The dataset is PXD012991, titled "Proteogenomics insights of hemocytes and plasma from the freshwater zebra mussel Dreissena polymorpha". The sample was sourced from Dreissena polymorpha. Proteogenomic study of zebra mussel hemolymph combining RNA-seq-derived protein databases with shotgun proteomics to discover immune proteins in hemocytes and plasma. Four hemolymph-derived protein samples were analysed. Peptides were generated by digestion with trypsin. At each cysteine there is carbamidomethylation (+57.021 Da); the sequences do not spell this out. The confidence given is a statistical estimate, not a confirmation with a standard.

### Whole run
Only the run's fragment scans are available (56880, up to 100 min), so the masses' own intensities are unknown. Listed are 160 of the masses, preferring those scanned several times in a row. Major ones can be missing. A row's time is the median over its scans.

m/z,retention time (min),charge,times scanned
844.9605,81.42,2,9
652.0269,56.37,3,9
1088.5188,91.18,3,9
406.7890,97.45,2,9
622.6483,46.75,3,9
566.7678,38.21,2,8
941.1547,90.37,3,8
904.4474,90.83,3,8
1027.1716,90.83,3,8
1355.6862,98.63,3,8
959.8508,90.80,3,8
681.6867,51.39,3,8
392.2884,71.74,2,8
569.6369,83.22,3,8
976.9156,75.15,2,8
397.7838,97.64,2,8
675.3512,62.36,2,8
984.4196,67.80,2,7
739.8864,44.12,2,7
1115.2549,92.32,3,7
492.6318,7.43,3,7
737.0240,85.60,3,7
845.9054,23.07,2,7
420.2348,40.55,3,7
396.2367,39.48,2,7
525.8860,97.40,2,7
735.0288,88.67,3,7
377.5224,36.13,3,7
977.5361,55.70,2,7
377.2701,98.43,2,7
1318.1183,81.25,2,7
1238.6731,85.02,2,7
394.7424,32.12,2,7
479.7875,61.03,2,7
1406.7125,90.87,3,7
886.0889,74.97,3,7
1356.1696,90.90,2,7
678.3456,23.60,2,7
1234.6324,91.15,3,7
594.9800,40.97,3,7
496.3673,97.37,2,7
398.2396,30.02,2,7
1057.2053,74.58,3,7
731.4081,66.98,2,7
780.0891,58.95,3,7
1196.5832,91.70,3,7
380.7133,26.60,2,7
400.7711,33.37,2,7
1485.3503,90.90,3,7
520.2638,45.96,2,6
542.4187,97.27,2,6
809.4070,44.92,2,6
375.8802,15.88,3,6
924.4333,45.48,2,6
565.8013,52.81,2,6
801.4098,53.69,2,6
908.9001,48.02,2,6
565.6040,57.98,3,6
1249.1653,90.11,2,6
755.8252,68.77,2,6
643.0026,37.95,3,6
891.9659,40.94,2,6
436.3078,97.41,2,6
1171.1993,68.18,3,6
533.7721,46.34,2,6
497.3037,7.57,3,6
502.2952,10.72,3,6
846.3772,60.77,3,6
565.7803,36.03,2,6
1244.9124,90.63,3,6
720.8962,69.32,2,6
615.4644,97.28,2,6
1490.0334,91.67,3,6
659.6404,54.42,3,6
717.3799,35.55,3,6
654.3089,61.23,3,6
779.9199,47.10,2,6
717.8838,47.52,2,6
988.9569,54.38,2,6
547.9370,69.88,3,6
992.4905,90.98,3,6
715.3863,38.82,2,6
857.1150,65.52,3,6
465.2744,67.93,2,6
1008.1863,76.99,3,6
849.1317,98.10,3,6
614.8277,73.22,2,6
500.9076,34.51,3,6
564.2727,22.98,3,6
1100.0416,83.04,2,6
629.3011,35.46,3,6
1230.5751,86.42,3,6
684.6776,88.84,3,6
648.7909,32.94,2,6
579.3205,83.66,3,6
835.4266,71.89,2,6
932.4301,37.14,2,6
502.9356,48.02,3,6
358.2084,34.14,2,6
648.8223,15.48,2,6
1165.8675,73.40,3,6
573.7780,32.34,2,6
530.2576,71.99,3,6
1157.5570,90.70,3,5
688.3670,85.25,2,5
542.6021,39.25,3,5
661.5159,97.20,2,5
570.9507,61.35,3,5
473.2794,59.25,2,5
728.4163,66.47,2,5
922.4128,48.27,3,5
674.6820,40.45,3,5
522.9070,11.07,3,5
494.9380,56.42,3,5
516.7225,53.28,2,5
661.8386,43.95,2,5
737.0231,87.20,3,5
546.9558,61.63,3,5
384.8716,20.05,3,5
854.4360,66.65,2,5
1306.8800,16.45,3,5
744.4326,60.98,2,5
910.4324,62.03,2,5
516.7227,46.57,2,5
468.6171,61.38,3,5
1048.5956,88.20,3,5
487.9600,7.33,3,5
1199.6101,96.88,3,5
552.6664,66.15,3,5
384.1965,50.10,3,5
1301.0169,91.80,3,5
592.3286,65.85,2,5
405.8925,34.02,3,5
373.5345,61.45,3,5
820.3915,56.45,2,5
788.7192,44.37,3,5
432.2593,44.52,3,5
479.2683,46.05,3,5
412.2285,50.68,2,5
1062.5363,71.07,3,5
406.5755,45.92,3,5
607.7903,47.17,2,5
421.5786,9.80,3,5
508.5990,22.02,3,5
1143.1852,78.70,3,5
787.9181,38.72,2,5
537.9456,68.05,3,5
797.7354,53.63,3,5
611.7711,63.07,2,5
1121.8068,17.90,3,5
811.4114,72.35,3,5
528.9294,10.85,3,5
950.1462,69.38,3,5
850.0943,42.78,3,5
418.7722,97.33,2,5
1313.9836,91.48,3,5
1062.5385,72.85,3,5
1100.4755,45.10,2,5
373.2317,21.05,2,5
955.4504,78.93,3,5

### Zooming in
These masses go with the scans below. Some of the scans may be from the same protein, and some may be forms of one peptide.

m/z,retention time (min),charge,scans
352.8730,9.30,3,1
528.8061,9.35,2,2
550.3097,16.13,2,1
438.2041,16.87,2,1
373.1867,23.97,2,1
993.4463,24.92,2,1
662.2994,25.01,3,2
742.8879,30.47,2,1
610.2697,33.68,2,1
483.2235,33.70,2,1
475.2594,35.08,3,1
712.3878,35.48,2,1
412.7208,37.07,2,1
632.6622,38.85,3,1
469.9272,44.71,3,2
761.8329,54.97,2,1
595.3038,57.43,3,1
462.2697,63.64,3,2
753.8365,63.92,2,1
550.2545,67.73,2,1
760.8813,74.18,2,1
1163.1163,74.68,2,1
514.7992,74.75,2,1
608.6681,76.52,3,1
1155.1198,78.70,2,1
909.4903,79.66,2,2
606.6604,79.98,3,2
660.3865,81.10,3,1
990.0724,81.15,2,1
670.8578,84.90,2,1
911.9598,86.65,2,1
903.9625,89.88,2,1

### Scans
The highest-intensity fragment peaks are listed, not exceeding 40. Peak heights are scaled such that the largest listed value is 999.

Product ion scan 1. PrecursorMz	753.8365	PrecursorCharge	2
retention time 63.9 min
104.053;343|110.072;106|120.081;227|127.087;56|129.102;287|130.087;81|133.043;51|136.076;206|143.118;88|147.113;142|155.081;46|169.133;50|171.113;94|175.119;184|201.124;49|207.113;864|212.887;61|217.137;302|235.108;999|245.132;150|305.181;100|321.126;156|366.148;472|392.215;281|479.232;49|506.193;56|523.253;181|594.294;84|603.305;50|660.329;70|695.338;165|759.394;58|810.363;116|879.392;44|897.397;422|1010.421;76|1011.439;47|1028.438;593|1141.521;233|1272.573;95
Best candidate: SFMIMSDTAMSGTK (99%)
From: Cytochrome c oxidase subunit 2 (COX2, A0A1P8NLX1)
Assigned peaks:
* 104.053 = immonium M
* 120.081 = immonium F
* 129.102 = y1-H2O
* 130.087 = y1-NH3
* 147.113 = y1
* 207.113 = a2
* 217.137 = internal MI-CO
* 235.108 = b2
* 245.132 = internal MI
* 305.181 = y3
* 366.148 = b3
* 392.215 = y4
* 479.232 = b4
* 523.253 = y5
* 594.294 = y6
* 695.338 = y7
* 810.363 = y8
* 879.392 = y9-H2O
* 897.397 = y9
* 1010.421 = y10-H2O
* 1028.438 = y10
* 1141.521 = y11
* 1272.573 = y12

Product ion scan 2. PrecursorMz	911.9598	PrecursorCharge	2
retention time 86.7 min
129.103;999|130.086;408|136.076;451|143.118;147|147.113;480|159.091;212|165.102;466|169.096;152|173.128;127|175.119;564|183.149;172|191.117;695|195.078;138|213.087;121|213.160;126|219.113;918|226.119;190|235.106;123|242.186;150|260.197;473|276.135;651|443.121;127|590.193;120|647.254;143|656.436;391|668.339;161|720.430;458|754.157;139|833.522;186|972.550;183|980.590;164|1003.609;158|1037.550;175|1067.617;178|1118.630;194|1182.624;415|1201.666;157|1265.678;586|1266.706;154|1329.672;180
Best candidate: AFFQM(+15.99)DSFLSM(+15.99)LILK (99%)
From: Cytochrome c oxidase subunit 2 (COX2, A0A1P8NLX1)
Assigned peaks:
* 129.103 = y1-H2O
* 130.086 = y1-NH3
* 147.113 = y1
* 191.117 = a2
* 219.113 = b2
* 242.186 = y2-H2O
* 260.197 = y2
* 656.436 = y6-CH4SO
* 720.430 = y6
* 833.522 = y7
* 980.590 = y8
* 1067.617 = y9
* 1182.624 = y10
* 1265.678 = y11-CH4SO
* 1329.672 = y11

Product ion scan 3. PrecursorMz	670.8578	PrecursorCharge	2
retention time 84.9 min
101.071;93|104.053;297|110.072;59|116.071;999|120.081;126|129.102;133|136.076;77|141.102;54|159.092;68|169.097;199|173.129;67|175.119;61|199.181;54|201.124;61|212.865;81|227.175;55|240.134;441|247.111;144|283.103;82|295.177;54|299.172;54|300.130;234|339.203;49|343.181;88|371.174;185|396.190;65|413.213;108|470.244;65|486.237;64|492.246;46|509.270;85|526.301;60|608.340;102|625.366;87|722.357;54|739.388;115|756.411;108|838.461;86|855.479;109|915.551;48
Best candidate: NGQLLVMVPAAMP (99%)
From: Uncharacterized protein (DPMN_013757, A0A9D4S3Y4)
Assigned peaks:
* 101.071 = immonium Q
* 104.053 = immonium M
* 116.071 = y1
* 141.102 = internal PA-CO
* 169.097 = internal PA
* 199.181 = internal LL-CO
* 227.175 = internal LL
* 240.134 = internal PAA
* 247.111 = y2
* 283.103 = b3-NH3
* 299.172 = internal GQL
* 300.130 = b3
* 339.203 = internal VPAA
* 371.174 = y4-H2O
* 396.190 = b4-NH3
* 413.213 = b4
* 486.237 = y5
* 509.270 = b5-NH3
* 526.301 = b5
* 608.340 = b6-NH3
* 625.366 = b6
* 739.388 = b7-NH3
* 756.411 = b7
* 838.461 = b8-NH3
* 855.479 = b8

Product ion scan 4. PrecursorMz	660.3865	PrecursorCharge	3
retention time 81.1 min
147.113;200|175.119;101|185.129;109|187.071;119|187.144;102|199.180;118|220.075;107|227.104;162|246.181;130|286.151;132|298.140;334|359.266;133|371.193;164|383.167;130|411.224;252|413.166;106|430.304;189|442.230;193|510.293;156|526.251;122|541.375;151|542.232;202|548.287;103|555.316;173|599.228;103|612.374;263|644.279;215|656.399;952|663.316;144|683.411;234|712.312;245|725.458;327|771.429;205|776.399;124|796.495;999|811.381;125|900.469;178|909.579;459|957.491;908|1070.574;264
Best candidate: LKIDAALAILGEDPEALVK (99%)
From: Cytochrome c oxidase subunit 2 (COX2, A0A1P8NLX1)
Assigned peaks:
* 147.113 = y1
* 185.129 = internal AL
* 187.071 = internal DA
* 227.104 = internal PE
* 246.181 = y2
* 298.140 = internal PEA
* 359.266 = y3
* 371.193 = internal IDAA
* 411.224 = internal PEAL
* 413.166 = internal DPEA
* 430.304 = y4
* 510.293 = internal PEALV
* 612.374 = b6
* 656.399 = y6
* 725.458 = b7
* 771.429 = y7
* 796.495 = b8
* 900.469 = y8
* 909.579 = b9
* 957.491 = y9
* 1070.574 = y10

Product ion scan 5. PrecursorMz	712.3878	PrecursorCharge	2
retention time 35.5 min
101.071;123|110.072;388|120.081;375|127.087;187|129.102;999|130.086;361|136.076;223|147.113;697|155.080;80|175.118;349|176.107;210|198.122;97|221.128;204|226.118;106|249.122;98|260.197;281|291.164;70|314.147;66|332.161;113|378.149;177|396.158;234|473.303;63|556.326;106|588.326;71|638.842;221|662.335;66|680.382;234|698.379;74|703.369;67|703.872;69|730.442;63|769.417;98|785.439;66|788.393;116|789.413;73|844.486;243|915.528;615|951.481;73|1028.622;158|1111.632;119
Best candidate: FTM(+15.99)IANKENVLK (99%)
From: Uncharacterized protein (DPMN_013757, A0A9D4S3Y4)
Assigned peaks:
* 120.081 = immonium F
* 129.102 = y1-H2O
* 130.086 = y1-NH3
* 147.113 = y1
* 221.128 = a2
* 249.122 = b2
* 260.197 = y2
* 332.161 = b3-CH4SO
* 378.149 = b3-H2O
* 396.158 = b3
* 473.303 = y4
* 556.326 = y10-CH4SO²⁺
* 588.326 = y10²⁺
* 638.842 = y11²⁺
* 680.382 = prec-CH4SO²⁺
* 703.369 = prec-H2O²⁺
* 703.872 = prec-NH3²⁺
* 730.442 = y6
* 844.486 = y7
* 915.528 = y8
* 1028.622 = y9

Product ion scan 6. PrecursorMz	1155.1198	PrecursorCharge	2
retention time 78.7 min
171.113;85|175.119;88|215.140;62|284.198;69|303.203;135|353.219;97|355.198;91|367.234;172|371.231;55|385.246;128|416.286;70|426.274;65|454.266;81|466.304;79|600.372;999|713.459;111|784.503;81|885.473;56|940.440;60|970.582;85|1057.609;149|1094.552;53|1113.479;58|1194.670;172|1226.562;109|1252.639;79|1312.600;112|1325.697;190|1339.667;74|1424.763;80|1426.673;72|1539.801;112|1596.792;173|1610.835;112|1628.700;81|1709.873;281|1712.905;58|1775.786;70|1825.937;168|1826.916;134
Best candidate: VAITVNTADVMHSWAIPSLGVK (99%)
From: Cytochrome c oxidase subunit 2 (COX2, A0A1P8NLX1)
Assigned peaks:
* 171.113 = b2
* 215.140 = internal IT
* 284.198 = b3
* 303.203 = y3
* 355.198 = internal PSLG
* 367.234 = b4-H2O
* 385.246 = b4
* 416.286 = y4
* 454.266 = internal PSLGV
* 466.304 = b5-H2O
* 600.372 = y6
* 713.459 = y7
* 784.503 = y8
* 885.473 = b9
* 970.582 = y9
* 1057.609 = y10
* 1194.670 = y11
* 1252.639 = b12
* 1325.697 = y12
* 1339.667 = b13
* 1424.763 = y13
* 1539.801 = y14
* 1596.792 = b15
* 1610.835 = y15
* 1709.873 = b16
* 1825.937 = y17

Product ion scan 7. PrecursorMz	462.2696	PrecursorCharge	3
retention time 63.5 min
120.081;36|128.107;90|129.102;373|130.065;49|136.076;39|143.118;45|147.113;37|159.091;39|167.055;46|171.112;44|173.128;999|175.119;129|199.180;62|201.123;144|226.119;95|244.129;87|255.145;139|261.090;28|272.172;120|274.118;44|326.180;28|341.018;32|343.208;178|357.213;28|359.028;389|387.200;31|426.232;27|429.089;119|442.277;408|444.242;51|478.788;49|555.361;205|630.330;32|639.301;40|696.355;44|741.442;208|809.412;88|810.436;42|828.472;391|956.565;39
Best candidate: SILDKSWIVAPR (99%)
From: Uncharacterized protein (DPMN_013757, A0A9D4S3Y4)
Assigned peaks:
* 143.118 = internal VA-CO
* 159.091 = immonium W
* 171.112 = internal VA
* 173.128 = a2
* 175.119 = y1
* 201.123 = b2
* 244.129 = internal DK
* 255.145 = y2-NH3
* 272.172 = y2
* 274.118 = internal SW
* 326.180 = y3-NH3
* 343.208 = y3
* 357.213 = internal LDK
* 387.200 = internal SWI
* 442.277 = y4
* 444.242 = internal LDKS
* 478.788 = y8²⁺
* 555.361 = y5
* 741.442 = y6
* 828.472 = y7
* 956.565 = y8

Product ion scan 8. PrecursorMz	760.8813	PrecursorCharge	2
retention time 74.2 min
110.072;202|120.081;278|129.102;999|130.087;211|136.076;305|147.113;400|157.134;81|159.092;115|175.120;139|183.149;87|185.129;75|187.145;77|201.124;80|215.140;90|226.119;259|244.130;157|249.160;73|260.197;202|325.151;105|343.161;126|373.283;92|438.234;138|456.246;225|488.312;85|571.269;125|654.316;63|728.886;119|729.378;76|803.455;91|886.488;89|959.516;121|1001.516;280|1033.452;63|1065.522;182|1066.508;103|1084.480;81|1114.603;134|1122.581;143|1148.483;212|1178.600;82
Best candidate: (+42.01)-GDKIDM(+15.99)SLDDIIK (99%)
From: Uncharacterized protein (DPMN_034340, A0A9D4M7Q1)
Assigned peaks:
* 129.102 = y1-H2O
* 130.087 = y1-NH3
* 147.113 = y1
* 260.197 = y2
* 325.151 = b3-H2O
* 343.161 = b3
* 373.283 = y3
* 438.234 = b4-H2O
* 456.246 = b4
* 488.312 = y4
* 571.269 = b5
* 728.886 = prec-CH4SO²⁺
* 803.455 = y7
* 886.488 = y8-CH4SO
* 1001.516 = y9-CH4SO
* 1033.452 = b9
* 1065.522 = y9
* 1084.480 = b10-CH4SO
* 1114.603 = y10-CH4SO
* 1148.483 = b10
* 1178.600 = y10

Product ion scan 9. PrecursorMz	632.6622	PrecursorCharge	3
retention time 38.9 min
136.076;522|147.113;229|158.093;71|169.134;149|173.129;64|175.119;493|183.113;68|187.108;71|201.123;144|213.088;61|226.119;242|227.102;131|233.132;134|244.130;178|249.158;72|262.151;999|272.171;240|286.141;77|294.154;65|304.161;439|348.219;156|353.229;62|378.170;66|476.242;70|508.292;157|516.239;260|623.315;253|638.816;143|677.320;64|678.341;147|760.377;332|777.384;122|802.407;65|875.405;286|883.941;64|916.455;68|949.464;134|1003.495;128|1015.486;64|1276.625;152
Best candidate: KDVYISSVKDHFVDSR picked at isotope +1 (99%)
From: Uncharacterized protein (DPMN_013757, A0A9D4S3Y4)
Assigned peaks:
* 136.076 = immonium Y
* 158.093 = y1-NH3
* 173.129 = internal IS-CO
* 175.119 = y1
* 183.113 = internal IS-H2O
* 187.108 = internal SV
* 201.123 = internal IS
* 226.119 = b2-H2O
* 227.102 = b2-NH3
* 244.130 = b2
* 262.151 = y2
* 378.170 = internal DVY
* 476.242 = y4
* 623.315 = y5
* 638.816 = y11²⁺
* 760.377 = y6
* 875.405 = y7
* 883.941 = y15²⁺
* 1003.495 = y8
* 1276.625 = y11

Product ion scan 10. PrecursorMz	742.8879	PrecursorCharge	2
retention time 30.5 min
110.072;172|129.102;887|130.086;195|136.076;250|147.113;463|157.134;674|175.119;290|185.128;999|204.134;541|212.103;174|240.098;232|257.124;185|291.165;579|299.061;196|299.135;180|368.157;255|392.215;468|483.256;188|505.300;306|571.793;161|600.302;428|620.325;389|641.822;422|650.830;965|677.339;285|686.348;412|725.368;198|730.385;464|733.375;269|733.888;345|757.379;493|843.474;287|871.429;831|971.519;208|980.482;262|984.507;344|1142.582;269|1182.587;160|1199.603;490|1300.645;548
Best candidate: IATGGTINHDLTSGK (99%)
From: Uncharacterized protein (DPMN_013757, A0A9D4S3Y4)
Assigned peaks:
* 110.072 = immonium H
* 129.102 = y1-H2O
* 130.086 = y1-NH3
* 147.113 = y1
* 157.134 = a2
* 185.128 = b2
* 204.134 = y2
* 291.165 = y3
* 392.215 = y4
* 483.256 = b6-H2O
* 505.300 = y5
* 571.793 = y11²⁺
* 600.302 = y12²⁺
* 620.325 = y6
* 641.822 = y13-H2O²⁺
* 650.830 = y13²⁺
* 677.339 = y14-H2O²⁺
* 686.348 = y14²⁺
* 733.888 = prec-H2O²⁺
* 757.379 = y7
* 871.429 = y8
* 980.482 = b10
* 984.507 = y9
* 1142.582 = y11
* 1182.587 = y12-NH3
* 1199.603 = y12
* 1300.645 = y13

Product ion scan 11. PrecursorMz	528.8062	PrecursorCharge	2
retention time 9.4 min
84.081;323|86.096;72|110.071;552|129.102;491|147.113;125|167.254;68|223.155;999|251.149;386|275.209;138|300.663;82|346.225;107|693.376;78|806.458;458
Best candidate: HIITTSEKK (99%)
From: Cytochrome c oxidase subunit 2 (COX2, A0A1P8NLX1)
Assigned peaks:
* 84.081 = immonium K-NH3
* 86.096 = immonium L/I
* 110.071 = immonium H
* 129.102 = y1-H2O
* 147.113 = y1
* 223.155 = a2
* 251.149 = b2
* 275.209 = y2
* 346.225 = b3-H2O
* 693.376 = y6
* 806.458 = y7

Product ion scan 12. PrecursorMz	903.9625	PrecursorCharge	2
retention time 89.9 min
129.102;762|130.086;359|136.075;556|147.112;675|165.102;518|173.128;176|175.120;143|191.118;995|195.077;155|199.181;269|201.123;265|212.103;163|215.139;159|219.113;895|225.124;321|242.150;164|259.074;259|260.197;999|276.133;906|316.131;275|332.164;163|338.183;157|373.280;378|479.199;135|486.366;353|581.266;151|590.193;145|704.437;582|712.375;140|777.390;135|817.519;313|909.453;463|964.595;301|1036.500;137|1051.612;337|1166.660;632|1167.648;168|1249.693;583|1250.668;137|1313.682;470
Compared with scan 2, this peptide measures about 15.99 Da lighter. Recurring here: scan 2's b2, y1 and y2. Shifted by that mass: scan 2's y6 to 704.437, y7 to 817.519, y8 to 964.595, y9 to 1051.612, y11 to 1313.682.
Best candidate: AFFQM(+15.99)DSFLSMLILK (99%)
From: Cytochrome c oxidase subunit 2 (COX2, A0A1P8NLX1)
Assigned peaks:
* 129.102 = y1-H2O
* 130.086 = y1-NH3
* 147.112 = y1
* 173.128 = internal LS-CO
* 191.118 = a2
* 201.123 = internal LS
* 219.113 = b2
* 260.197 = y2
* 276.133 = internal FQ
* 332.164 = internal LSM
* 338.183 = a3
* 373.280 = y3
* 486.366 = y4
* 704.437 = y6
* 712.375 = y12-H2O²⁺
* 817.519 = y7
* 964.595 = y8
* 1051.612 = y9
* 1166.660 = y10
* 1313.682 = y11

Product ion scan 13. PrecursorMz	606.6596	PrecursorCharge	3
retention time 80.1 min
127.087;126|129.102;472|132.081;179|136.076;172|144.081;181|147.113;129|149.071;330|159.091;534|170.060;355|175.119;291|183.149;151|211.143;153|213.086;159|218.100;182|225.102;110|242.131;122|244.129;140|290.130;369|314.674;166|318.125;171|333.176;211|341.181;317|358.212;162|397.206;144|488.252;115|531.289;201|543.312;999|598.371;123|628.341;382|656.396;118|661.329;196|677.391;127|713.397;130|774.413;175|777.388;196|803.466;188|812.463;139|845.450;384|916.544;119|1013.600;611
Best candidate: WMFPDKPLFIPLGEK (99%)
From: Cytochrome c oxidase subunit 2 (COX2, A0A1P8NLX1)
Assigned peaks:
* 129.102 = y1-H2O
* 147.113 = y1
* 159.091 = immonium W
* 290.130 = a2
* 318.125 = b2
* 333.176 = y3
* 341.181 = internal PDK
* 358.212 = internal PLF
* 397.206 = internal PLGE
* 488.252 = internal FPDK
* 543.312 = y5
* 656.396 = y6
* 677.391 = y12²⁺
* 803.466 = y7
* 916.544 = y8
* 1013.600 = y9

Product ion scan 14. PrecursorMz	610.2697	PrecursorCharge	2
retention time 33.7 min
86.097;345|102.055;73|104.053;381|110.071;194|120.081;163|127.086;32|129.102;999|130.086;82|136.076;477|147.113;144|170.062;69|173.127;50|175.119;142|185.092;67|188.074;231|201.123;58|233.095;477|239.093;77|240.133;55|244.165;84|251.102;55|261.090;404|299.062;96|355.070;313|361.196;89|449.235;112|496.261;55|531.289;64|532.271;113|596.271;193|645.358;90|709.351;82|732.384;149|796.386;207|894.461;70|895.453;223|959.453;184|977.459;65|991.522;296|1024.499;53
Best candidate: MEYSIM(+15.99)SNTK (99%)
From: Cytochrome c oxidase subunit 2 (COX2, A0A1P8NLX1)
Assigned peaks:
* 86.097 = immonium L/I
* 102.055 = immonium E
* 104.053 = immonium M
* 129.102 = y1-H2O
* 130.086 = y1-NH3
* 136.076 = immonium Y
* 147.113 = y1
* 173.127 = internal SI-CO
* 201.123 = internal SI
* 233.095 = a2
* 251.102 = internal YS
* 261.090 = b2
* 449.235 = y4
* 532.271 = y5-CH4SO
* 596.271 = y5
* 645.358 = y6-CH4SO
* 709.351 = y6
* 732.384 = y7-CH4SO
* 796.386 = y7
* 895.453 = y8-CH4SO
* 959.453 = y8
* 1024.499 = y9-CH4SO

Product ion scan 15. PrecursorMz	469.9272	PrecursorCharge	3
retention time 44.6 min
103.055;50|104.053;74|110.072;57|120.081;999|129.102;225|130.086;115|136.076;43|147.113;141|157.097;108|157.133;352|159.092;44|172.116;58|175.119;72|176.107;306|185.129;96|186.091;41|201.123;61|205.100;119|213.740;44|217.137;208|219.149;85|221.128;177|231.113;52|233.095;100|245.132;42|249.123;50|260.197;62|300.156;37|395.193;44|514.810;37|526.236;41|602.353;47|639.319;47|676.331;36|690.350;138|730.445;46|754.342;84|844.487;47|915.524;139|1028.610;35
Compared with scan 5, this peptide measures about 16.00 Da lighter. Shared peaks include that scan's b2, y1, y2, y6, y7, y8 and y9.
Best candidate: FTMIANKENVLK (99%)
From: Uncharacterized protein (DPMN_013757, A0A9D4S3Y4)
Assigned peaks:
* 104.053 = immonium M
* 120.081 = immonium F
* 129.102 = y1-H2O
* 130.086 = y1-NH3
* 147.113 = y1
* 157.133 = internal IA-CO
* 185.129 = internal IA
* 205.100 = internal TM-CO
* 217.137 = internal MI-CO
* 221.128 = a2
* 231.113 = b2-H2O
* 233.095 = internal TM
* 245.132 = internal MI
* 249.123 = b2
* 260.197 = y2
* 514.810 = y9²⁺
* 602.353 = y5
* 730.445 = y6
* 844.487 = y7
* 915.524 = y8
* 1028.610 = y9

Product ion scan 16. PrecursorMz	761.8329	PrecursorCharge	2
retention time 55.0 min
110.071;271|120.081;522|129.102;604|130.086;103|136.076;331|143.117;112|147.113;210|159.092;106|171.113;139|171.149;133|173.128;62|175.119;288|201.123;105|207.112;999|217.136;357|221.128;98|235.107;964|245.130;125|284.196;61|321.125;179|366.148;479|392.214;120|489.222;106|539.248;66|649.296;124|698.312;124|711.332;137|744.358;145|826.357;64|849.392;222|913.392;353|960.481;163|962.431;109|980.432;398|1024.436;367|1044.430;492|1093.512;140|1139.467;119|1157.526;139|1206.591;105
Relative to scan 1, this peptide measures about 15.99 Da heavier. Shared peaks include that scan's b2, b3, y1 and y4. Moved by the same mass: that scan's y5 to 539.248, y7 to 711.332, y8 to 826.357, y10 to 1044.430, y11 to 1157.526.
Best candidate: SFMIMSDTAM(+15.99)SGTK (99%)
From: Cytochrome c oxidase subunit 2 (COX2, A0A1P8NLX1)
Assigned peaks:
* 120.081 = immonium F
* 129.102 = y1-H2O
* 130.086 = y1-NH3
* 147.113 = y1
* 207.112 = a2
* 217.136 = internal MI-CO
* 235.107 = b2
* 245.130 = internal MI
* 366.148 = b3
* 392.214 = y4
* 539.248 = y5
* 711.332 = y7
* 826.357 = y8
* 849.392 = y9-CH4SO
* 980.432 = y10-CH4SO
* 1044.430 = y10
* 1093.512 = y11-CH4SO
* 1157.526 = y11

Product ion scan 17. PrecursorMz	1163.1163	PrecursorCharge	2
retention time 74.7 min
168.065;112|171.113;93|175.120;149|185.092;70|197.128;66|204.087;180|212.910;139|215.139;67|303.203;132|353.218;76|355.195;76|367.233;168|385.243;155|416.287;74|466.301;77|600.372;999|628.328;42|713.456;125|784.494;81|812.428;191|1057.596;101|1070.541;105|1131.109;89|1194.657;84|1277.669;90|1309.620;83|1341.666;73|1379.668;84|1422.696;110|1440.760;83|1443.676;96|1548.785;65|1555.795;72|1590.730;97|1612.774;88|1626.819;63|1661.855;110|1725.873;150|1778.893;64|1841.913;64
Relative to scan 6, the neutral mass is about 15.99 Da heavier. The peaks in common include scan 6's b4, y3, y4, y6, y7, y8, y10 and y11. Moved by the same mass: scan 6's b15 to 1612.774, b16 to 1725.873, y13 to 1440.760, y14 to 1555.795, y15 to 1626.819.
Best candidate: VAITVNTADVM(+15.99)HSWAIPSLGVK (99%)
From: Cytochrome c oxidase subunit 2 (COX2, A0A1P8NLX1)
Assigned peaks:
* 171.113 = b2
* 185.092 = internal PS
* 197.128 = internal IT-H2O
* 215.139 = internal IT
* 303.203 = y3
* 355.195 = internal PSLG
* 367.233 = b4-H2O
* 385.243 = b4
* 416.287 = y4
* 466.301 = b5-H2O
* 600.372 = y6
* 713.456 = y7
* 784.494 = y8
* 1057.596 = y10
* 1194.657 = y11
* 1440.760 = y13
* 1548.785 = b15-CH4SO
* 1555.795 = y14
* 1612.774 = b15
* 1626.819 = y15
* 1661.855 = b16-CH4SO
* 1725.873 = b16
* 1841.913 = y17

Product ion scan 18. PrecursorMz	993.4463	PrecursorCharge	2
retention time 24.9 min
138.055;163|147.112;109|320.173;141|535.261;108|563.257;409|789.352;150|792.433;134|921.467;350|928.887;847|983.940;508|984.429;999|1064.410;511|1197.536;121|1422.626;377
Best candidate: YRNEPECDENREFVK picked at isotope +1 (90%)
From: Uncharacterized protein (DPMN_013757, A0A9D4S3Y4)
Assigned peaks:
* 147.112 = y1
* 320.173 = b2
* 535.261 = a4
* 563.257 = b4
* 789.352 = b6
* 792.433 = y6
* 921.467 = y7
* 983.940 = prec-H2O²⁺
* 984.429 = prec-NH3²⁺
* 1064.410 = b8
* 1422.626 = y11

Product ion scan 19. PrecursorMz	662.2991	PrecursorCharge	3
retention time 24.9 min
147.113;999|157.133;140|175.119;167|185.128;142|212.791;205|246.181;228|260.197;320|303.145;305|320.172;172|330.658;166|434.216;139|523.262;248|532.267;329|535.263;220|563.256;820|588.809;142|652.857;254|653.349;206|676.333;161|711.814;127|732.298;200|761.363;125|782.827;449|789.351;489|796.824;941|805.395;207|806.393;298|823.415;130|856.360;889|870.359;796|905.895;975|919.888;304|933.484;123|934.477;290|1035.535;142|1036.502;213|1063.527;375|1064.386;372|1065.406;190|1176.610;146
Best candidate: YRNEPECDENREFVK (99%)
From: Uncharacterized protein (DPMN_013757, A0A9D4S3Y4)
Assigned peaks:
* 147.113 = y1
* 246.181 = y2
* 303.145 = b2-NH3
* 320.172 = b2
* 330.658 = b5²⁺
* 434.216 = b3
* 535.263 = a4
* 563.256 = b4
* 711.814 = y11²⁺
* 732.298 = b11²⁺
* 789.351 = b6
* 796.824 = b12²⁺
* 870.359 = b13²⁺
* 919.888 = b14²⁺
* 1036.502 = y8

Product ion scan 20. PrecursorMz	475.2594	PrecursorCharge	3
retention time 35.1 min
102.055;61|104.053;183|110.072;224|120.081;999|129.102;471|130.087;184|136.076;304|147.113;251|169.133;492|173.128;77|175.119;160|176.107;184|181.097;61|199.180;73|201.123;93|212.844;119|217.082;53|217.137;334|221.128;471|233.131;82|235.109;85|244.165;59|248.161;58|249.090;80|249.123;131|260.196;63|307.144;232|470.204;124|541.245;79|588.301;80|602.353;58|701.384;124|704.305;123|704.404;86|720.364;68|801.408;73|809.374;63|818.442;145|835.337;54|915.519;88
Same neutral mass as scan 5, at another charge and at about the same time. The peaks in common include that scan's b2, y1, y2 and y8.
Best candidate: FTM(+15.99)IANKENVLK (90%)
From: Uncharacterized protein (DPMN_013757, A0A9D4S3Y4)
Assigned peaks:
* 102.055 = immonium E
* 104.053 = immonium M
* 120.081 = immonium F
* 129.102 = y1-H2O
* 130.087 = y1-NH3
* 147.113 = y1
* 221.128 = a2
* 249.123 = b2
* 260.196 = y2
* 602.353 = y5
* 915.519 = y8

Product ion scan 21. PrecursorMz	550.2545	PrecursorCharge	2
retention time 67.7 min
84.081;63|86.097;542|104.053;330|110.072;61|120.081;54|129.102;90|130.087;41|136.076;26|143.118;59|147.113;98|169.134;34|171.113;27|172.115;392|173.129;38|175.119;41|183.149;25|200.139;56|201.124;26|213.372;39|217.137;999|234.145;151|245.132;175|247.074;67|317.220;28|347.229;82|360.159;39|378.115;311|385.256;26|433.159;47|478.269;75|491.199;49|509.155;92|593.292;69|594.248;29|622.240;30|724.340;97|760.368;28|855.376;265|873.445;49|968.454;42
Best candidate: MIMMDMISK (99%)
From: Cytochrome c oxidase subunit 2 (COX2, A0A1P8NLX1)
Assigned peaks:
* 84.081 = immonium K-NH3
* 86.097 = immonium L/I
* 104.053 = immonium M
* 129.102 = y1-H2O
* 130.087 = y1-NH3
* 147.113 = y1
* 173.129 = internal IS-CO
* 201.124 = internal IS
* 217.137 = a2
* 234.145 = y2
* 245.132 = b2
* 247.074 = internal MD
* 347.229 = y3
* 360.159 = internal DMI
* 378.115 = internal MMD
* 478.269 = y4
* 491.199 = internal IMMD
* 509.155 = internal MMDM
* 593.292 = y5
* 594.248 = a5
* 622.240 = b5
* 724.340 = y6
* 855.376 = y7
* 968.454 = y8

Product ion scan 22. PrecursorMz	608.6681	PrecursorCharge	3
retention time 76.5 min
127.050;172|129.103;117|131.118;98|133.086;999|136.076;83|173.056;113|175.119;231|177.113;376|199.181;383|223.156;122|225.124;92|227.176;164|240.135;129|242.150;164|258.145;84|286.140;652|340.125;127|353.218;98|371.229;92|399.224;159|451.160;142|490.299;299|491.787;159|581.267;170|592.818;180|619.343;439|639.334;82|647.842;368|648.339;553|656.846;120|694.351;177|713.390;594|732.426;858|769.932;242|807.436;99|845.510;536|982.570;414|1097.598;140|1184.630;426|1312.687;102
Best candidate: GDIILQSDHIIETLTR (99%)
From: Uncharacterized protein (DPMN_013757, A0A9D4S3Y4)
Assigned peaks:
* 173.056 = b2
* 175.119 = y1
* 199.181 = internal II-CO
* 227.176 = internal II
* 242.150 = internal LQ
* 258.145 = a3
* 286.140 = b3
* 340.125 = internal SDH
* 371.229 = a4
* 399.224 = b4
* 490.299 = y4
* 491.787 = y8²⁺
* 592.818 = y10²⁺
* 619.343 = y5
* 647.842 = y11-H2O²⁺
* 648.339 = y11-NH3²⁺
* 656.846 = y11²⁺
* 713.390 = y12²⁺
* 732.426 = y6
* 769.932 = y13²⁺
* 845.510 = y7
* 982.570 = y8
* 1097.598 = y9
* 1184.630 = y10
* 1312.687 = y11

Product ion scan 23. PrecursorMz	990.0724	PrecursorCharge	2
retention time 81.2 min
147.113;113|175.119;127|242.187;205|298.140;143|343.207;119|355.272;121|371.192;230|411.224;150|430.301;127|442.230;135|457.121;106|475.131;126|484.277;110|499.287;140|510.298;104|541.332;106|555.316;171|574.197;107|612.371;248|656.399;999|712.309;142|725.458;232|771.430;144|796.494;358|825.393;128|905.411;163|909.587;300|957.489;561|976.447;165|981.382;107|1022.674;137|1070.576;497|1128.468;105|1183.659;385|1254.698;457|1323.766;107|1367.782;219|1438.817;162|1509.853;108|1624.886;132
The same neutral mass as scan 4, in a different charge state and at about the same time. Shared peaks include that scan's b8, b9, y1, y4, y6, y7, y9 and y10.
Best candidate: LKIDAALAILGEDPEALVK (99%)
From: Cytochrome c oxidase subunit 2 (COX2, A0A1P8NLX1)
Assigned peaks:
* 147.113 = y1
* 242.187 = b2
* 298.140 = internal PEA
* 355.272 = b3
* 371.192 = internal IDAA
* 411.224 = internal PEAL
* 430.301 = y4
* 541.332 = b5
* 612.371 = b6
* 656.399 = y6
* 725.458 = b7
* 771.430 = y7
* 796.494 = b8
* 909.587 = b9
* 957.489 = y9
* 1022.674 = b10
* 1070.576 = y10
* 1183.659 = y11
* 1254.698 = y12
* 1323.766 = b13
* 1367.782 = y13
* 1438.817 = y14
* 1509.853 = y15
* 1624.886 = y16

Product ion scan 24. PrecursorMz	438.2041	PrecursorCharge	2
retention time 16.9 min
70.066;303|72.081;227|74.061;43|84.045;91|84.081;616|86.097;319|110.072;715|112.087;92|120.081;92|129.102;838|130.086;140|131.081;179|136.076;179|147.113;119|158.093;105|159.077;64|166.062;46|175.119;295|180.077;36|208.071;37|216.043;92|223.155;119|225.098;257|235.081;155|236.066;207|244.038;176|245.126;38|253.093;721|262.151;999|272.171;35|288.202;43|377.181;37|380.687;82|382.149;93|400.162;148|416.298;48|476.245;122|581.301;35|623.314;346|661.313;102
Best candidate: DHFVDSR (99%)
From: Uncharacterized protein (DPMN_013757, A0A9D4S3Y4)
Assigned peaks:
* 72.081 = immonium V
* 110.072 = immonium H
* 112.087 = immonium R-NH3
* 120.081 = immonium F
* 158.093 = y1-NH3
* 175.119 = y1
* 225.098 = a2
* 235.081 = b2-H2O
* 245.126 = y2-NH3
* 253.093 = b2
* 262.151 = y2
* 377.181 = y3
* 380.687 = y6²⁺
* 382.149 = b3-H2O
* 400.162 = b3
* 476.245 = y4
* 623.314 = y5

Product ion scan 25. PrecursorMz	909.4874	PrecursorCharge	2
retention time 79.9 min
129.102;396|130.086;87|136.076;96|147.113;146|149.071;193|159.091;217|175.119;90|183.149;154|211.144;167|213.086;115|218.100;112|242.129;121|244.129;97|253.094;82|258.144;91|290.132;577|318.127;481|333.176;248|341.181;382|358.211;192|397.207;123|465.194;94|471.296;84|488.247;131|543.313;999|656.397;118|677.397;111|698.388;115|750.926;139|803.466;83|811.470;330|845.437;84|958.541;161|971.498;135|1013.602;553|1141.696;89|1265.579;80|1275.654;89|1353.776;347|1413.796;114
Same neutral mass as scan 13, in a different charge state and at about the same time. Recurring here: scan 13's b2, y1, y3, y5, y6, y7, y9 and y12²⁺.
Best candidate: WMFPDKPLFIPLGEK (99%)
From: Cytochrome c oxidase subunit 2 (COX2, A0A1P8NLX1)
Assigned peaks:
* 129.102 = y1-H2O
* 130.086 = y1-NH3
* 147.113 = y1
* 159.091 = immonium W
* 183.149 = internal PL-CO
* 211.144 = internal PL
* 213.086 = internal PD
* 244.129 = internal DK
* 258.144 = y2-H2O
* 290.132 = a2
* 318.127 = b2
* 333.176 = y3
* 341.181 = internal PDK
* 358.211 = internal PLF
* 397.207 = internal PLGE
* 465.194 = b3
* 471.296 = internal PLFI
* 488.247 = internal FPDK
* 543.313 = y5
* 656.397 = y6
* 677.397 = y12²⁺
* 698.388 = internal PDKPLF
* 750.926 = y13²⁺
* 803.466 = y7
* 1013.602 = y9
* 1141.696 = y10
* 1275.654 = b10
* 1353.776 = y12

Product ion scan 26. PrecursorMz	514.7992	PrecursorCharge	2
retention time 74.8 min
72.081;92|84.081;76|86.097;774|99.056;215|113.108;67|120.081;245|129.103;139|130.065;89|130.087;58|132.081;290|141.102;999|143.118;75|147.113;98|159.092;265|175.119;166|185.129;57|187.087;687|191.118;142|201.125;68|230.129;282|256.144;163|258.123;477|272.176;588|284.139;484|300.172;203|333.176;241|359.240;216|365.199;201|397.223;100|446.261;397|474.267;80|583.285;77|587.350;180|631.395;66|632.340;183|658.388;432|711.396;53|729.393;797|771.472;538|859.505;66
Best candidate: AWIAIDIAR (50%) or AWLALDIAR (50%)
These differ only by I and L, which have the same mass.
From: NACHT domain-containing protein (DPMN_145563, A0A9D4F6Y7)
Assigned peaks (top candidate):
* 86.097 = immonium L/I
* 159.092 = immonium W
* 175.119 = y1
* 230.129 = a2
* 258.123 = b2
* 359.240 = y3
* 474.267 = y4
* 587.350 = y5
* 658.388 = y6
* 771.472 = y7
Probably co-isolated: LWPWIGEK [z=2] - y1 147.113, b2 300.172, y3 333.176, b3 397.223, y4 446.261, y5 632.340, y6 729.393

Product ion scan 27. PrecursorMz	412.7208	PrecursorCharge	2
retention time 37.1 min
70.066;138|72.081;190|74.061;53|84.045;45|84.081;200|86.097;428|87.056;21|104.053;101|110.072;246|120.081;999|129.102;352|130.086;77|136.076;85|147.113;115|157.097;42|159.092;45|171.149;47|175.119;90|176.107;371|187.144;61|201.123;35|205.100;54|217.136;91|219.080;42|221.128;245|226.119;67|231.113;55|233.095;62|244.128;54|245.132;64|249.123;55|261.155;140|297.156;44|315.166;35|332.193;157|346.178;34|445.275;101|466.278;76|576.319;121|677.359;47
Against scan 15, this peptide measures about 583.33 Da lighter. Shared peaks include scan 15's b2 and y1. Shifted by that mass: that scan's y7 to 261.155 (y2 here), y8 to 332.193 (y3 here), y9 to 445.275 (y4 here).
Best candidate: FTMIANK (99%)
From: Uncharacterized protein (DPMN_013757, A0A9D4S3Y4)
Assigned peaks:
* 74.061 = immonium T
* 84.081 = immonium K-NH3
* 86.097 = immonium L/I
* 87.056 = immonium N
* 104.053 = immonium M
* 120.081 = immonium F
* 129.102 = y1-H2O
* 130.086 = y1-NH3
* 147.113 = y1
* 205.100 = internal TM-CO
* 217.136 = internal MI-CO
* 221.128 = a2
* 231.113 = b2-H2O
* 233.095 = internal TM
* 244.128 = y2-NH3
* 245.132 = internal MI
* 249.123 = b2
* 261.155 = y2
* 315.166 = y3-NH3
* 332.193 = y3
* 346.178 = internal TMI
* 445.275 = y4
* 576.319 = y5
* 677.359 = y6

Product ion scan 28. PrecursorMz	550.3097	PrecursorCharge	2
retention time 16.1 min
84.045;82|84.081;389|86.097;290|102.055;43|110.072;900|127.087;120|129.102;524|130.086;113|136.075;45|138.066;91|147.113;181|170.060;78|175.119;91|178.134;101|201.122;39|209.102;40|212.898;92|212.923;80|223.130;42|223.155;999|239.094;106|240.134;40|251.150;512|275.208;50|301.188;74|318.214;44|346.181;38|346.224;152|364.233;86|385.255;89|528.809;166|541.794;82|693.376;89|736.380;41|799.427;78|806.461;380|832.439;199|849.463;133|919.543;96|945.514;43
Against scan 11, this peptide measures about 43.01 Da heavier. Recurring here: that scan's b2 and y1. Moved by the same mass: that scan's y2 to 318.214, y6 to 736.380, y7 to 849.463.
Best candidate: HIITTSEK(+43.01)K (90%)
From: Cytochrome c oxidase subunit 2 (COX2, A0A1P8NLX1)
Assigned peaks:
* 84.045 = immonium E-H2O
* 84.081 = immonium K-NH3
* 86.097 = immonium L/I
* 102.055 = immonium E
* 110.072 = immonium H
* 129.102 = y1-H2O
* 130.086 = y1-NH3
* 147.113 = y1
* 223.155 = a2
* 251.150 = b2
* 301.188 = y2-NH3
* 318.214 = y2
* 346.224 = b3-H2O
* 364.233 = b3
* 541.794 = prec-NH3²⁺
* 736.380 = y6
* 832.439 = y7-NH3
* 849.463 = y7
* 945.514 = y8-NH3

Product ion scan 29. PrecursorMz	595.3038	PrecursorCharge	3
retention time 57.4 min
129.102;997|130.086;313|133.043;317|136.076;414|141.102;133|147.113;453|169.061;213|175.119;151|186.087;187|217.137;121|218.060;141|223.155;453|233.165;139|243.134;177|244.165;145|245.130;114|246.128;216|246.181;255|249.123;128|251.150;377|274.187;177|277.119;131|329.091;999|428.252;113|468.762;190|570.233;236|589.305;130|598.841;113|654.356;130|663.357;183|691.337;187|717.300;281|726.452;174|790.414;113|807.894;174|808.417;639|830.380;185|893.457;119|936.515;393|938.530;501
Best candidate: QGCIEFIKGDNYLVK (99%)
From: Uncharacterized protein (DPMN_013757, A0A9D4S3Y4)
Assigned peaks:
* 129.102 = y1-H2O
* 130.086 = y1-NH3
* 133.043 = immonium C(cam)
* 136.076 = immonium Y
* 147.113 = y1
* 169.061 = b2-NH3
* 186.087 = b2
* 218.060 = internal GC
* 243.134 = internal IE
* 246.181 = y2
* 249.123 = internal EF-CO
* 277.119 = internal EF
* 329.091 = b3-NH3
* 468.762 = y8²⁺
* 570.233 = b5-H2O
* 589.305 = prec-H2O³⁺
* 598.841 = y10²⁺
* 654.356 = y11-H2O²⁺
* 663.357 = y11²⁺
* 717.300 = b6-H2O
* 790.414 = y7-H2O
* 808.417 = y7
* 830.380 = b7-H2O
* 936.515 = y8

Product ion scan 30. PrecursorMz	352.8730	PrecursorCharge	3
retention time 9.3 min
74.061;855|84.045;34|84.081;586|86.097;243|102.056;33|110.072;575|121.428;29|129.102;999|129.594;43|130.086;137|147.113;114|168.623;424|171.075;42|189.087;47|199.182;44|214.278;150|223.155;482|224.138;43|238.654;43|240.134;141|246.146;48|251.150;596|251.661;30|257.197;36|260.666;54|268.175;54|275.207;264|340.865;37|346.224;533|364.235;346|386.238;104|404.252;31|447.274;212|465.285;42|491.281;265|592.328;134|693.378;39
Same neutral mass as scan 11, in a different charge state and at about the same time. Recurring here: scan 11's b2, y1, y2 and y6.
Best candidate: HIITTSEKK (99%)
From: Cytochrome c oxidase subunit 2 (COX2, A0A1P8NLX1)
Assigned peaks:
* 74.061 = y1²⁺
* 84.045 = immonium E-H2O
* 84.081 = immonium K-NH3
* 86.097 = immonium L/I
* 102.056 = immonium E
* 110.072 = immonium H
* 129.102 = y1-H2O
* 129.594 = y2-NH3²⁺
* 130.086 = y1-NH3
* 147.113 = y1
* 171.075 = internal TS-H2O
* 189.087 = internal TS
* 223.155 = a2
* 224.138 = b4-H2O²⁺
* 246.146 = y4²⁺
* 251.150 = b2
* 257.197 = y2-H2O
* 275.207 = y2
* 346.224 = b3-H2O
* 364.235 = b3
* 386.238 = y3-H2O
* 404.252 = y3
* 447.274 = b4-H2O
* 465.285 = b4
* 491.281 = y4
* 592.328 = y5
* 693.378 = y6

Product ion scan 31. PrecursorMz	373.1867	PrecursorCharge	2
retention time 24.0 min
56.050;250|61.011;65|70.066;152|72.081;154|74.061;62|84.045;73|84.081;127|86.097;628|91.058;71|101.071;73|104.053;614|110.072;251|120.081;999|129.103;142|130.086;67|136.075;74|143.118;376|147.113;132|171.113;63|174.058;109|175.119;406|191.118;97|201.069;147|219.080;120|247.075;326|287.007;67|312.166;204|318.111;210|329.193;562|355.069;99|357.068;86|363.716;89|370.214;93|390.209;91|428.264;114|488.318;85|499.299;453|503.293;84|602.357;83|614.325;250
Best candidate: MDAVPGR (99%)
From: Cytochrome c oxidase subunit 2 (COX2, A0A1P8NLX1)
Assigned peaks:
* 70.066 = immonium P
* 72.081 = immonium V
* 104.053 = immonium M
* 143.118 = internal AV-CO
* 171.113 = internal AV
* 175.119 = y1
* 219.080 = a2
* 247.075 = b2
* 312.166 = y3-NH3
* 318.111 = b3
* 329.193 = y3
* 428.264 = y4
* 499.299 = y5
* 614.325 = y6

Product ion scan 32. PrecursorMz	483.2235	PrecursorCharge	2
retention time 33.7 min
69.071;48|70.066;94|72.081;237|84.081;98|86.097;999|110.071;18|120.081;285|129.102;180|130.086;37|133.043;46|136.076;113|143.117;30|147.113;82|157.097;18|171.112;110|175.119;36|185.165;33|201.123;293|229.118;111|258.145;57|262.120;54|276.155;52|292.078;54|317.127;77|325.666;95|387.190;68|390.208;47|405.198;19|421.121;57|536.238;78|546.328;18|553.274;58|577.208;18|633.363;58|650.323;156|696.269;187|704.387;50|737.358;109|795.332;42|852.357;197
Best candidate: IGVCMEEK (99%)
From: Cytochrome c oxidase subunit 2 (COX2, A0A1P8NLX1)
Assigned peaks:
* 72.081 = immonium V
* 84.081 = immonium K-NH3
* 86.097 = immonium L/I
* 129.102 = y1-H2O
* 130.086 = y1-NH3
* 133.043 = immonium C(cam)
* 143.117 = a2
* 147.113 = y1
* 157.097 = internal GV
* 171.112 = b2
* 258.145 = y2-H2O
* 276.155 = y2
* 292.078 = internal CM
* 317.127 = internal GVC
* 387.190 = y3-H2O
* 405.198 = y3
* 421.121 = internal CME
* 536.238 = y4
* 696.269 = y5
* 795.332 = y6
* 852.357 = y7

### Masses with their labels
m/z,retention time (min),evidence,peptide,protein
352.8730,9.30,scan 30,HIITTSEKK,COX2
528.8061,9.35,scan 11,HIITTSEKK,COX2
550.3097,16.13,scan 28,HIITTSEK(+43.01)K,COX2
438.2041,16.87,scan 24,DHFVDSR,Uncharacterized protein (A0A9D4S3Y4)
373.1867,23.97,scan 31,MDAVPGR,COX2
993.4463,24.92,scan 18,YRNEPECDENREFVK picked at isotope +1,Uncharacterized protein (A0A9D4S3Y4)
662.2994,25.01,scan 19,YRNEPECDENREFVK,Uncharacterized protein (A0A9D4S3Y4)
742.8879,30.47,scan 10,IATGGTINHDLTSGK,Uncharacterized protein (A0A9D4S3Y4)
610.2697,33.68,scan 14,MEYSIM(+15.99)SNTK,COX2
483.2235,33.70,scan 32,IGVCMEEK,COX2
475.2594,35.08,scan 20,FTM(+15.99)IANKENVLK,Uncharacterized protein (A0A9D4S3Y4)
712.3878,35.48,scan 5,FTM(+15.99)IANKENVLK,Uncharacterized protein (A0A9D4S3Y4)
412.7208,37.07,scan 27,FTMIANK,Uncharacterized protein (A0A9D4S3Y4)
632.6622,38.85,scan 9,KDVYISSVKDHFVDSR picked at isotope +1,Uncharacterized protein (A0A9D4S3Y4)
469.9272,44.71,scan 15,FTMIANKENVLK,Uncharacterized protein (A0A9D4S3Y4)
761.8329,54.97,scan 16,SFMIMSDTAM(+15.99)SGTK,COX2
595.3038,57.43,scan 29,QGCIEFIKGDNYLVK,Uncharacterized protein (A0A9D4S3Y4)
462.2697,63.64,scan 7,SILDKSWIVAPR,Uncharacterized protein (A0A9D4S3Y4)
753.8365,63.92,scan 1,SFMIMSDTAMSGTK,COX2
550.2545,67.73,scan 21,MIMMDMISK,COX2
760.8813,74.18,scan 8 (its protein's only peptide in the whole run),(+42.01)-GDKIDM(+15.99)SLDDIIK,Uncharacterized protein (A0A9D4M7Q1) (rests on one peptide)
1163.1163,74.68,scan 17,VAITVNTADVM(+15.99)HSWAIPSLGVK,COX2
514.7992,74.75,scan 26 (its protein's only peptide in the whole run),AWIAIDIAR (I or L uncertain),NACHT domain-containing protein (A0A9D4F6Y7) (rests on one peptide)
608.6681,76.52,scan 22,GDIILQSDHIIETLTR,Uncharacterized protein (A0A9D4S3Y4)
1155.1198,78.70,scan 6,VAITVNTADVMHSWAIPSLGVK,COX2
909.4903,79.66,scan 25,WMFPDKPLFIPLGEK,COX2
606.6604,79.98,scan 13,WMFPDKPLFIPLGEK,COX2
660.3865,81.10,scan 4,LKIDAALAILGEDPEALVK,COX2
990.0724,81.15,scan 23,LKIDAALAILGEDPEALVK,COX2
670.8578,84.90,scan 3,NGQLLVMVPAAMP,Uncharacterized protein (A0A9D4S3Y4)
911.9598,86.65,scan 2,AFFQM(+15.99)DSFLSM(+15.99)LILK,COX2
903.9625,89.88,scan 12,AFFQM(+15.99)DSFLSMLILK,COX2

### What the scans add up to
- Scans 1, 2, 4, 6, 11, 12, 13, 14, 16, 17, 21, 23, 25, 28, 30, 31 and 32: 10 peptides of Cytochrome c oxidase subunit 2 (COX2, A0A1P8NLX1). These scans cover residues 125-139, 199-242, 285-325, 350-368 and 429-437 of its 440 residues.
- Scans 3, 5, 7, 9, 10, 15, 18, 19, 20, 22, 24, 27 and 29: 10 peptides of Uncharacterized protein (DPMN_013757, A0A9D4S3Y4). These scans cover residues 427-441, 458-469, 516-531, 633-690 and 694-706 of its 706 residues.